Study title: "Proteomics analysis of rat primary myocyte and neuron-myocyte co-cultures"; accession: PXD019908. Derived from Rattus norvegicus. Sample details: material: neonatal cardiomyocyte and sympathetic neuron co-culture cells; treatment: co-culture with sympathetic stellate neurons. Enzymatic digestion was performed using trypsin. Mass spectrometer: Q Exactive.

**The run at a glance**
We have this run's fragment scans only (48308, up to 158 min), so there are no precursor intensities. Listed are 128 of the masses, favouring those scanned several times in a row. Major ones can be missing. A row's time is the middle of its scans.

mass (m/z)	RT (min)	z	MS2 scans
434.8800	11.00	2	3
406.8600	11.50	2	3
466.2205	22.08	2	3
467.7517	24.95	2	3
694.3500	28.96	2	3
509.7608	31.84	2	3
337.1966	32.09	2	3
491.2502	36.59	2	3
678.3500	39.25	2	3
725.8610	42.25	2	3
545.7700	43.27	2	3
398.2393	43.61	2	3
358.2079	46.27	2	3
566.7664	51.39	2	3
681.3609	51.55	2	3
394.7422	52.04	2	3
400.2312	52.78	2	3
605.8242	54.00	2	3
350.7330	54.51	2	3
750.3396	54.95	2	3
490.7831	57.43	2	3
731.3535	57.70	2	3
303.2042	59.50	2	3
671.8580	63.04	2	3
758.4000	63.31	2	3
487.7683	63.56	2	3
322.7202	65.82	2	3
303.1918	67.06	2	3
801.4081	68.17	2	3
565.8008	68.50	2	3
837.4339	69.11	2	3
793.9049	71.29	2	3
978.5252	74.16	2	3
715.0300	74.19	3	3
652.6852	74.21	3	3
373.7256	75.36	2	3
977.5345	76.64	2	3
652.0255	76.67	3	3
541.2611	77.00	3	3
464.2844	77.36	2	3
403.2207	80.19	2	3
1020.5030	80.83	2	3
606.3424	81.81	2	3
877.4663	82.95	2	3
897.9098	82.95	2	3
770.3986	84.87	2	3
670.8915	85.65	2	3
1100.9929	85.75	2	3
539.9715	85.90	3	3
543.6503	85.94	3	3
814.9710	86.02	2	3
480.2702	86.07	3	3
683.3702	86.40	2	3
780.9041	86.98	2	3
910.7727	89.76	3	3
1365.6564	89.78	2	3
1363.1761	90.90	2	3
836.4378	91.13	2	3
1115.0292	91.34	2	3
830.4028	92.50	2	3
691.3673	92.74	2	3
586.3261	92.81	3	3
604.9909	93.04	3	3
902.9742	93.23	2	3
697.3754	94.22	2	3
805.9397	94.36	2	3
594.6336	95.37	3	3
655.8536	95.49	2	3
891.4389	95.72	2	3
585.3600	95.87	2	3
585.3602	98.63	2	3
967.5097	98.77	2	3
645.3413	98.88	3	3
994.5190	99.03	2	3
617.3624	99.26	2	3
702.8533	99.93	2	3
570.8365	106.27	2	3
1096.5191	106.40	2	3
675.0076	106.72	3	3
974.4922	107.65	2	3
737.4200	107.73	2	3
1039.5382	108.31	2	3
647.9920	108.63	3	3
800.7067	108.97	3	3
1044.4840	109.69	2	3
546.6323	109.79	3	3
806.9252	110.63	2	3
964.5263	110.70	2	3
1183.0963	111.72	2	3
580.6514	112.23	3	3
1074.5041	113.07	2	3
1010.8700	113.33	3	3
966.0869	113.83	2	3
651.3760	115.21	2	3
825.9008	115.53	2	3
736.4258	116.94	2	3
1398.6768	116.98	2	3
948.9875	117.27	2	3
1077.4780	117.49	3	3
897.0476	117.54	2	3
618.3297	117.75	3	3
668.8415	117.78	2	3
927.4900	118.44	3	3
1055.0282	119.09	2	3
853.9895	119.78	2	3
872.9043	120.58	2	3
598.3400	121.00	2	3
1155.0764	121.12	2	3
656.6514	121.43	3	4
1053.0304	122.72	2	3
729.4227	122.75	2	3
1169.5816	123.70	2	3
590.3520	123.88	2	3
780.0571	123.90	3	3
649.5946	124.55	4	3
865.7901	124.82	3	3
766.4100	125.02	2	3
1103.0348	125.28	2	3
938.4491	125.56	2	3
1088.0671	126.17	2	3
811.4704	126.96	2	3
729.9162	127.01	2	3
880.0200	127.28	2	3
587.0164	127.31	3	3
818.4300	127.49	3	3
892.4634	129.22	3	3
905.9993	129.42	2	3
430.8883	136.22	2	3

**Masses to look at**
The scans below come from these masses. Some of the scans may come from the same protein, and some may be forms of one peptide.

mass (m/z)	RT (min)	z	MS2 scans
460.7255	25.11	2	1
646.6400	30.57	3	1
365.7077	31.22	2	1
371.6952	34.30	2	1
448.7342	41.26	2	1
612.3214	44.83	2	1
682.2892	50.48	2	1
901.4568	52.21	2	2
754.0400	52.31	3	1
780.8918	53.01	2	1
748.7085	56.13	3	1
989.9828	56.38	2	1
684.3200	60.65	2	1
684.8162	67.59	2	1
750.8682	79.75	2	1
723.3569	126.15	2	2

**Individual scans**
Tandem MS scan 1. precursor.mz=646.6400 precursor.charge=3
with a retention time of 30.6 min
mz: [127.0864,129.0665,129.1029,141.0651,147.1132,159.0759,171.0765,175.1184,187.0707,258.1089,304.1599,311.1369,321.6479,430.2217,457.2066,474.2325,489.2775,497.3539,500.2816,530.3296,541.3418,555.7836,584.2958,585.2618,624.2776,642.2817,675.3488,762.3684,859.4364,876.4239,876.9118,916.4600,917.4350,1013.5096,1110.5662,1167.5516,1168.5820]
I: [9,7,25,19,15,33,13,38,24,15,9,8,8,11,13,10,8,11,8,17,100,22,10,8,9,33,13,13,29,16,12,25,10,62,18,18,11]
Leading candidate: GEP[+15.9949]GSAGAQGPPGPSGEEGKR - likely
Peak identities: 129.0665 = int AG; 159.0759 = a2; 171.0765 = int P[+15.9949]G; 175.1184 = y1; 187.0707 = b2; 258.1089 = int P[+15.9949]GS; 430.2217 = y8 2+; 457.2066 = int P[+15.9949]GSAGA; 489.2775 = y4; 555.7836 = y11 2+; 584.2958 = y12 2+; 675.3488 = y6; 762.3684 = y7; 859.4364 = y8; 876.4239 = y19 2+; 916.4600 = y9; 1013.5096 = y10; 1110.5662 = y11

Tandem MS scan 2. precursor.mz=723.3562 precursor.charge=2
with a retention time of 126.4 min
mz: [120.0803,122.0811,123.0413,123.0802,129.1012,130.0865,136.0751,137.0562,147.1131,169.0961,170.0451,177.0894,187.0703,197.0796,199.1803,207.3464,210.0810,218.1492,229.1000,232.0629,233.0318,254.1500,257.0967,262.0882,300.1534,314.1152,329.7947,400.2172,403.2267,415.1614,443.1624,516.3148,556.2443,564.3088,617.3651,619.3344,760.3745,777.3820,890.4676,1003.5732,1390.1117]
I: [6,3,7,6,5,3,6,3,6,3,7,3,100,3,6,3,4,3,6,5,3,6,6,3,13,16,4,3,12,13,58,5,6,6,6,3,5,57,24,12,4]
Leading candidate: C[+39.9949]LGELIC[+57.0215]TLNAAK - likely
Peak identities: 129.1012 = y1-H2O; 130.0865 = y1-NH3; 147.1131 = y1; 187.0703 = int GE; 218.1492 = y2; 229.1000 = a2; 257.0967 = b2; 262.0882 = int C[+57.0215]T; 300.1534 = int LGE; 314.1152 = b3; 400.2172 = int TLNA; 403.2267 = y4; 443.1624 = b4; 516.3148 = y5; 556.2443 = b5; 617.3651 = y6; 760.3745 = y7-NH3; 777.3820 = y7; 890.4676 = y8; 1003.5732 = y9

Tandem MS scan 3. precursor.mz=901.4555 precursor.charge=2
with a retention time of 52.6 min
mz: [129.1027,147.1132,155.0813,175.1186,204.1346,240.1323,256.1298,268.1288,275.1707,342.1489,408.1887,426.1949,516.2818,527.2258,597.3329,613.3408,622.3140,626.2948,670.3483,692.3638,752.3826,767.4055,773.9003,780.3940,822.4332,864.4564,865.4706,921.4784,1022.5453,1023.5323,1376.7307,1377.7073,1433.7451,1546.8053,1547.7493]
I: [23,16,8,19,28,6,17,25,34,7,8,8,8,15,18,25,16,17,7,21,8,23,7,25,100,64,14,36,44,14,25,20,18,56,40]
Leading candidate: TGPP[+15.9949]GPSGITGPPGPP[+15.9949]GAAGK - likely
Peak identities: 129.1027 = y1-H2O; 147.1132 = y1; 155.0813 = int GP; 204.1346 = y2; 256.1298 = b3; 268.1288 = int GPP[+15.9949]; 275.1707 = y3; 408.1887 = b5-H2O; 426.1949 = b5; 516.2818 = y6; 613.3408 = y7; 670.3483 = y8; 767.4055 = y9; 773.9003 = y18 2+; 780.3940 = b9; 822.4332 = y19 2+; 864.4564 = y10; 921.4784 = y11; 1022.5453 = y12; 1376.7307 = y16; 1433.7451 = y17; 1546.8053 = y18

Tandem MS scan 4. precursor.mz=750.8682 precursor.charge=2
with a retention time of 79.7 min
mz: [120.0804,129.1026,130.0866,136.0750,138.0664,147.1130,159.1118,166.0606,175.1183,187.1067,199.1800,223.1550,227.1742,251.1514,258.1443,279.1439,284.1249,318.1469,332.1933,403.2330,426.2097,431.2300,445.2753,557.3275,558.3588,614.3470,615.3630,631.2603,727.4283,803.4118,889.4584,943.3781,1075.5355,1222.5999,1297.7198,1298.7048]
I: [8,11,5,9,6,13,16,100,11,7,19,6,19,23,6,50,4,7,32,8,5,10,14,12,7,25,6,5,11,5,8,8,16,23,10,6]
Leading candidate: [+27.9949]-HIFGESDELIGQK - probable
Peak identities: 120.0804 = F immonium; 129.1026 = y1-H2O; 130.0866 = y1-NH3; 138.0664 = a1; 147.1130 = y1; 166.0606 = b1; 199.1800 = int LI-CO; 227.1742 = int LI; 251.1514 = a2; 258.1443 = y2-NH3; 279.1439 = b2; 332.1933 = y3; 426.2097 = b3; 445.2753 = y4; 558.3588 = y5; 889.4584 = y8; 943.3781 = b8; 1075.5355 = y10; 1222.5999 = y11

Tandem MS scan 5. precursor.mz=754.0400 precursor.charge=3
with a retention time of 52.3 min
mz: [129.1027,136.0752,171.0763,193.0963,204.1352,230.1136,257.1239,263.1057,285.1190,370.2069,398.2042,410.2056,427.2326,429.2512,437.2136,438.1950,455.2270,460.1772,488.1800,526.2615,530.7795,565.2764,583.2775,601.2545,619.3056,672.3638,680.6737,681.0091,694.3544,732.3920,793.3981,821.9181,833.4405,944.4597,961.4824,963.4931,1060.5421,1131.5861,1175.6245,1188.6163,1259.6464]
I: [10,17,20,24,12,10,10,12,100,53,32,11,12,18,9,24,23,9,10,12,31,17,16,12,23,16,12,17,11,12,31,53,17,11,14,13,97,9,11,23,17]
Leading candidate: GYP[+15.9949]GNIGPTGAAGAPGPHGSVGPAGK - unlikely
Peak identities: 129.1027 = y1-H2O; 136.0752 = Y immonium; 171.0763 = int P[+15.9949]G; 193.0963 = a2; 204.1352 = y2; 230.1136 = int TGA; 257.1239 = int GAAG; 285.1190 = int P[+15.9949]GN; 398.2042 = int P[+15.9949]GNI; 429.2512 = y5; 455.2270 = int P[+15.9949]GNIG; 488.1800 = b5-NH3; 530.7795 = y12 2+; 601.2545 = b6-NH3; 672.3638 = y8; 680.6737 = y24 3+; 681.0091 = y24 3+ iso1; 694.3544 = y17 2+; 793.3981 = y19 2+; 821.9181 = y20 2+; 963.4931 = y11; 1060.5421 = y12; 1131.5861 = y13; 1188.6163 = y14; 1259.6464 = y15

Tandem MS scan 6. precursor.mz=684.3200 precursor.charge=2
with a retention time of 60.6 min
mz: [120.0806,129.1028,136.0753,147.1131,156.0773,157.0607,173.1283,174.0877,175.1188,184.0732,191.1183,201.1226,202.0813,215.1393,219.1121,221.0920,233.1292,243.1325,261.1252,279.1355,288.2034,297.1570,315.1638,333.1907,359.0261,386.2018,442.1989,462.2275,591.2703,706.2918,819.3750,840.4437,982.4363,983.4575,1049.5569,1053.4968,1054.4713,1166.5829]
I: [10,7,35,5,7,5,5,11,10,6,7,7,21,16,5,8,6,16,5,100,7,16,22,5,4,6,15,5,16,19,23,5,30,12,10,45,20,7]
Leading candidate: NSIAYLDEETGR - probable
Peak identities: 136.0753 = Y immonium; 173.1283 = int SI-CO; 174.0877 = a2; 175.1188 = y1; 184.0732 = b2-H2O; 201.1226 = int SI; 202.0813 = b2; 297.1570 = b3-H2O; 315.1638 = b3; 333.1907 = y3; 386.2018 = b4; 462.2275 = y4; 591.2703 = y5; 706.2918 = y6; 819.3750 = y7; 982.4363 = y8; 1053.4968 = y9; 1166.5829 = y10

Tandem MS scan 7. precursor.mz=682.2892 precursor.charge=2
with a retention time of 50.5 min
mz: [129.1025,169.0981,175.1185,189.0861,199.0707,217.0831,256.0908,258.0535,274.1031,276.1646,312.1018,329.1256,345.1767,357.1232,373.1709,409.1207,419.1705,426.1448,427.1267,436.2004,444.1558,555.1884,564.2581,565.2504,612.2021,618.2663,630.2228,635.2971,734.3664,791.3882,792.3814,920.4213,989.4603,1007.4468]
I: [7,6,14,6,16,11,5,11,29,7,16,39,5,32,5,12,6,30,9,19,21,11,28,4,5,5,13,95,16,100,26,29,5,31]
Leading candidate: C[+57.0215]N[-17.0265]VSEGVAQC[+57.0215]TR - likely
Peak identities: 175.1185 = y1; 189.0861 = int SE-CO; 199.0707 = int SE-H2O; 217.0831 = int SE; 258.0535 = b2; 274.1031 = int SEG; 276.1646 = y2; 329.1256 = a3; 357.1232 = b3; 373.1709 = int VSEG; 419.1705 = y3-NH3; 426.1448 = b4-H2O; 427.1267 = b4-NH3; 436.2004 = y3; 444.1558 = b4; 555.1884 = b5-H2O; 564.2581 = y4; 612.2021 = b6-H2O; 618.2663 = y5-NH3; 630.2228 = b6; 635.2971 = y5; 734.3664 = y6; 791.3882 = y7; 920.4213 = y8; 989.4603 = y9-H2O; 1007.4468 = y9

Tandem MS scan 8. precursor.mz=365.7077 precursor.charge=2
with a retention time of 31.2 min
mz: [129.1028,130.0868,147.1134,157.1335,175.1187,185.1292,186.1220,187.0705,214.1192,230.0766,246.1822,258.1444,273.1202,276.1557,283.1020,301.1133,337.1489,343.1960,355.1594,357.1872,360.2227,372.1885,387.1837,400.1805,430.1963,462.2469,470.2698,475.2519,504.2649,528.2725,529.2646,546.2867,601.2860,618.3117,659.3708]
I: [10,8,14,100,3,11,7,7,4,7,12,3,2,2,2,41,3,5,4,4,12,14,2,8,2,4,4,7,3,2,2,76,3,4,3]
Leading candidate: AIADNVK - confident
Peak identities: 129.1028 = y1-H2O; 130.0868 = y1-NH3; 147.1134 = y1; 157.1335 = a2; 185.1292 = b2; 186.1220 = int NV-CO; 187.0705 = int AD; 214.1192 = int NV; 230.0766 = int DN; 246.1822 = y2; 301.1133 = int ADN; 343.1960 = y3-NH3; 360.2227 = y3; 400.1805 = int ADNV; 475.2519 = y4; 528.2725 = y5-H2O; 529.2646 = y5-NH3; 546.2867 = y5; 659.3708 = y6

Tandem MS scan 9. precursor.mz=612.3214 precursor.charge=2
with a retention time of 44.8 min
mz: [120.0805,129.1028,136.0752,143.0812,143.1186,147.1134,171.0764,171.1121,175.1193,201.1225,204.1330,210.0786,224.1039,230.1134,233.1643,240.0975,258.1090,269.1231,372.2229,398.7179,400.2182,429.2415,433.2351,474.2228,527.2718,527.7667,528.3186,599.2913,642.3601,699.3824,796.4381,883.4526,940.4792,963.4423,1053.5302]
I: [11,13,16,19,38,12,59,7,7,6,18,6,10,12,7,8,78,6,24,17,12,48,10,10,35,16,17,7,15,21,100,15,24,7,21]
Leading candidate: GLP[+15.9949]GSPGNVGPAGK - probable
Peak identities: 129.1028 = y1-H2O; 143.0812 = int P[+15.9949]G-CO; 143.1186 = a2; 147.1134 = y1; 171.0764 = int P[+15.9949]G; 171.1121 = b2; 204.1330 = y2; 240.0975 = int P[+15.9949]GS-H2O; 258.1090 = int P[+15.9949]GS; 269.1231 = int PGN; 372.2229 = y4; 398.7179 = y9 2+; 429.2415 = y5; 433.2351 = y10-H2O 2+; 527.2718 = y12 2+; 528.3186 = y6; 642.3601 = y7; 699.3824 = y8; 796.4381 = y9; 883.4526 = y10; 940.4792 = y11; 1053.5302 = y12

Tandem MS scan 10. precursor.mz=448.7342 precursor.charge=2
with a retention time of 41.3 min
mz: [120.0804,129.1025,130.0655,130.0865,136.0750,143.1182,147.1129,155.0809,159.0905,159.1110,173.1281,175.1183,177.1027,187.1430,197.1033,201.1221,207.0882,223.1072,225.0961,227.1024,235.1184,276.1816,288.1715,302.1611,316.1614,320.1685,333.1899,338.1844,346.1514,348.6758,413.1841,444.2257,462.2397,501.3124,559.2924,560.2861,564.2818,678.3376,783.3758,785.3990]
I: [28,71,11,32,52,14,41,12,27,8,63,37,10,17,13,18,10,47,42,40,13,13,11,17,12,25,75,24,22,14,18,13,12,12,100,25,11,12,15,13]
Leading candidate: LSHPEWK - confident
Peak identities: 129.1025 = y1-H2O; 130.0865 = y1-NH3; 147.1129 = y1; 159.0905 = W immonium; 173.1281 = a2; 197.1033 = int SH-CO; 201.1221 = b2; 207.0882 = int SH-H2O; 225.0961 = int SH; 227.1024 = int PE; 235.1184 = int HP; 316.1614 = y2-NH3; 320.1685 = b3-H2O; 333.1899 = y2; 338.1844 = b3; 348.6758 = y5 2+; 413.1841 = int PEW; 444.2257 = y3-H2O; 462.2397 = y3; 559.2924 = y4; 564.2818 = b5; 678.3376 = y5-H2O; 783.3758 = y6

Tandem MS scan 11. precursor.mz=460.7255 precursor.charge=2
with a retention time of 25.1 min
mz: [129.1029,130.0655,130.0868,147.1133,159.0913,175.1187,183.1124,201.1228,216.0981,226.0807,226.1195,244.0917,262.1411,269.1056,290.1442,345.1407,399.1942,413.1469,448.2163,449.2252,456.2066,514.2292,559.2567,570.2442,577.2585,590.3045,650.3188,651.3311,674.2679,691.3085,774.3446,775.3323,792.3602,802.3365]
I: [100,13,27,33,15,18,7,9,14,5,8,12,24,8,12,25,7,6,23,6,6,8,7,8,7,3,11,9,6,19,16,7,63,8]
Leading candidate: KTNEWDK - confident
Peak identities: 129.1029 = y1-H2O; 130.0868 = y1-NH3; 147.1133 = y1; 159.0913 = W immonium; 216.0981 = int TN; 226.0807 = int NE-H2O; 244.0917 = int NE; 262.1411 = y2; 345.1407 = int TNE; 448.2163 = y3; 456.2066 = b4-NH3; 559.2567 = y4-H2O; 577.2585 = y4; 691.3085 = y5; 774.3446 = b6; 775.3323 = y6-NH3; 792.3602 = y6

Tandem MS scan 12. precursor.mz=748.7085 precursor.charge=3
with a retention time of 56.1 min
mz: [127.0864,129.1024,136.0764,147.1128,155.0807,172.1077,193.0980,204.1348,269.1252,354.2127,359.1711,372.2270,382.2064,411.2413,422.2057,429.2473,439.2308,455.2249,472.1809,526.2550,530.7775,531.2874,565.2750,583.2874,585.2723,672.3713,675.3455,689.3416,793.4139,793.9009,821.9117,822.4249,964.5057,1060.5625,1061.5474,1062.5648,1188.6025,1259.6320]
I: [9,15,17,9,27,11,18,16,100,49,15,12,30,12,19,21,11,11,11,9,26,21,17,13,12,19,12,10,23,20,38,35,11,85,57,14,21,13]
Leading candidate: GYPGNIGPTGAAGAPGPHGSVGPAGK - probable
Peak identities: 129.1024 = y1-H2O; 136.0764 = Y immonium; 147.1128 = y1; 193.0980 = a2; 204.1348 = y2; 269.1252 = int PGN; 354.2127 = y4-H2O; 372.2270 = y4; 382.2064 = int PGNI; 429.2473 = y5; 439.2308 = int PGNIG; 455.2249 = int PTGAAG; 472.1809 = b5-NH3; 530.7775 = y12 2+; 585.2723 = b6-NH3; 672.3713 = y8; 675.3455 = y24 3+; 793.4139 = y19 2+; 821.9117 = y20 2+; 1060.5625 = y12; 1188.6025 = y14; 1259.6320 = y15

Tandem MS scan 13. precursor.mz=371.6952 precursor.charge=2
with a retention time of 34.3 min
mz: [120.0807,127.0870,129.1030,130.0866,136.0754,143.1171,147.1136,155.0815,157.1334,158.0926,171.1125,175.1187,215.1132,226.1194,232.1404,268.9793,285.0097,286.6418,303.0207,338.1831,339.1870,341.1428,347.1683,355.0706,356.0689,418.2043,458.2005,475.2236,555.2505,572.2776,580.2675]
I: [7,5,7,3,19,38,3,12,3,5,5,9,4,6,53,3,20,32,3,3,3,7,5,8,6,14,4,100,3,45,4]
Leading candidate: GLPGADGR - confident
Peak identities: 127.0870 = int PG-CO; 143.1171 = a2; 155.0815 = int PG; 158.0926 = y1-NH3; 171.1125 = b2; 175.1187 = y1; 215.1132 = y2-NH3; 226.1194 = int PGA; 232.1404 = y2; 286.6418 = y6 2+; 341.1428 = int PGAD; 347.1683 = y3; 418.2043 = y4; 458.2005 = y5-NH3; 475.2236 = y5; 555.2505 = y6-NH3; 572.2776 = y6

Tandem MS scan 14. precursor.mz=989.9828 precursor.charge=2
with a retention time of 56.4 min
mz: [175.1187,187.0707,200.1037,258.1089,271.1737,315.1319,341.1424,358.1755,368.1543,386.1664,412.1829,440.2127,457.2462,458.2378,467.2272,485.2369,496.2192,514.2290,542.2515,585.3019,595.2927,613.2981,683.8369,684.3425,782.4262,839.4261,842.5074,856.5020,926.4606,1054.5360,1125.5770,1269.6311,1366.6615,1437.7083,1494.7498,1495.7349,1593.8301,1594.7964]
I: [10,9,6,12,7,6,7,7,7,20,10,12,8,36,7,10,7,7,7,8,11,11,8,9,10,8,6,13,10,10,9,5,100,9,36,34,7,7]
Leading candidate: GEAGAVGAPGSAGASGPGGLPGER - confident
Peak identities: 175.1187 = y1; 187.0707 = b2; 200.1037 = int AGA; 258.1089 = b3; 315.1319 = b4; 358.1755 = a5; 368.1543 = b5-H2O; 386.1664 = b5; 458.2378 = y4; 467.2272 = b6-H2O; 485.2369 = b6; 542.2515 = b7; 585.3019 = a8; 595.2927 = b8-H2O; 613.2981 = b8; 683.8369 = y16 2+; 684.3425 = y16 2+ iso1; 782.4262 = y8; 839.4261 = y9; 926.4606 = y10; 1054.5360 = y12; 1125.5770 = y13; 1269.6311 = y15; 1366.6615 = y16; 1437.7083 = y17; 1494.7498 = y18

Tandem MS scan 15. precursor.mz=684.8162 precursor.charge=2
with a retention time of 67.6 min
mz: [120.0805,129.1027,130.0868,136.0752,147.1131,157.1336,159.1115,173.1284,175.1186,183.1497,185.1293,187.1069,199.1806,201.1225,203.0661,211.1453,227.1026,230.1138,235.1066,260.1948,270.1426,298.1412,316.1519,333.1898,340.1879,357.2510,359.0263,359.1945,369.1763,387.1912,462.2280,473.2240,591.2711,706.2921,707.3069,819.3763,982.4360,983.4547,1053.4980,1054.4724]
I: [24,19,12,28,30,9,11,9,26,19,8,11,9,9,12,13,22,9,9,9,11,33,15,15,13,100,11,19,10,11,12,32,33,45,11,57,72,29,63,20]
Compared with scan 6, this peptide measures about 0.99 Da heavier. The peaks in common include that scan's y1, y3, y4, y5, y6, y7, y8 and y9. Moved by the same mass: that scan's b3 to 316.1519, b4 to 387.1912.
Leading candidate: N[+0.9840]SIAYLDEETGR - confident
Peak identities: 136.0752 = Y immonium; 157.1336 = int IA-CO; 173.1284 = int SI-CO; 175.1186 = y1; 185.1293 = int IA; 201.1225 = int SI; 203.0661 = b2; 235.1066 = int AY; 298.1412 = b3-H2O; 316.1519 = b3; 333.1898 = y3; 359.1945 = a4; 369.1763 = b4-H2O; 387.1912 = b4; 462.2280 = y4; 591.2711 = y5; 706.2921 = y6; 819.3763 = y7; 982.4360 = y8; 1053.4980 = y9

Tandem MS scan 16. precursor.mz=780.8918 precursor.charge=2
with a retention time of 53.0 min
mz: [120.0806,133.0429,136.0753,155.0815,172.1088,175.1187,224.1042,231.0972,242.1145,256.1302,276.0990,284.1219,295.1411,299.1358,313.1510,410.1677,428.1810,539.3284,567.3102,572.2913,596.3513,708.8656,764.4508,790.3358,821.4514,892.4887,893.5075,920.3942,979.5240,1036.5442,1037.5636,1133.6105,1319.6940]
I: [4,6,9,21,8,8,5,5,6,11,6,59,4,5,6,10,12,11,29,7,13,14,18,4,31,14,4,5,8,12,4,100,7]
Leading candidate: GSPGEPGSAGPAGPPGLR - confident
Peak identities: 155.0815 = int PG; 175.1187 = y1; 224.1042 = b3-H2O; 242.1145 = b3; 284.1219 = int PGE; 299.1358 = b4; 313.1510 = int PGSA; 410.1677 = b5-H2O; 428.1810 = b5; 539.3284 = y5; 567.3102 = y13 2+; 596.3513 = y6; 708.8656 = y16 2+; 764.4508 = y8; 821.4514 = y9; 892.4887 = y10; 979.5240 = y11; 1036.5442 = y12; 1133.6105 = y13; 1319.6940 = y15

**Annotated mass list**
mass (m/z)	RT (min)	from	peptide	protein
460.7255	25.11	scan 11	KTNEWDK	Col1a2
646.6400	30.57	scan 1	GEP[+15.9949]GSAGAQGPPGPSGEEGKR (uncertain)	Col1a2, if the peptide is right
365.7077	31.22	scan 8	AIADNVK	Tpi1
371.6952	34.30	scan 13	GLPGADGR	Col1a2
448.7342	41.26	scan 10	LSHPEWK	Col1a2
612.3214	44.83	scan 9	GLP[+15.9949]GSPGNVGPAGK	Col1a2
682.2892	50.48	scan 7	C[+57.0215]N[-17.0265]VSEGVAQC[+57.0215]TR (uncertain)	Tpi1, if the peptide is right
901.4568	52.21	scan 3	TGPP[+15.9949]GPSGITGPPGPP[+15.9949]GAAGK (uncertain)	Col1a2, if the peptide is right
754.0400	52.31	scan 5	GYP[+15.9949]GNIGPTGAAGAPGPHGSVGPAGK (only a guess)	Col1a2, if the peptide is right
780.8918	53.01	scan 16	GSPGEPGSAGPAGPPGLR	Col1a2
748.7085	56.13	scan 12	GYPGNIGPTGAAGAPGPHGSVGPAGK	Col1a2
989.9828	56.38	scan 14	GEAGAVGAPGSAGASGPGGLPGER	Col1a2
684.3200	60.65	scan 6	NSIAYLDEETGR	Col1a2
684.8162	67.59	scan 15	N[+0.9840]SIAYLDEETGR	Col1a2
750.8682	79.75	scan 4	[+27.9949]-HIFGESDELIGQK	Tpi1
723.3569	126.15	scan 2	C[+39.9949]LGELIC[+57.0215]TLNAAK (uncertain)	Tpi1, if the peptide is right

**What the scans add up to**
- Scans 4 and 8: 2 peptides of Triosephosphate isomerase (Tpi1, P48500). These scans cover residues 101-113 and 150-156 of its 249 residues. Scans 2 and 7 may belong here too.
- Scans 6, 9, 10, 11, 12, 13, 14, 15 and 16: 8 peptides of Collagen alpha-2(I) chain (Col1a2, P02466). These scans cover residues 388-405, 412-419, 457-470, 628-651, 955-980, 1174-1180, 1280-1291 and 1326-1332 of its 1372 residues. Scans 1, 3 and 5 may belong here too.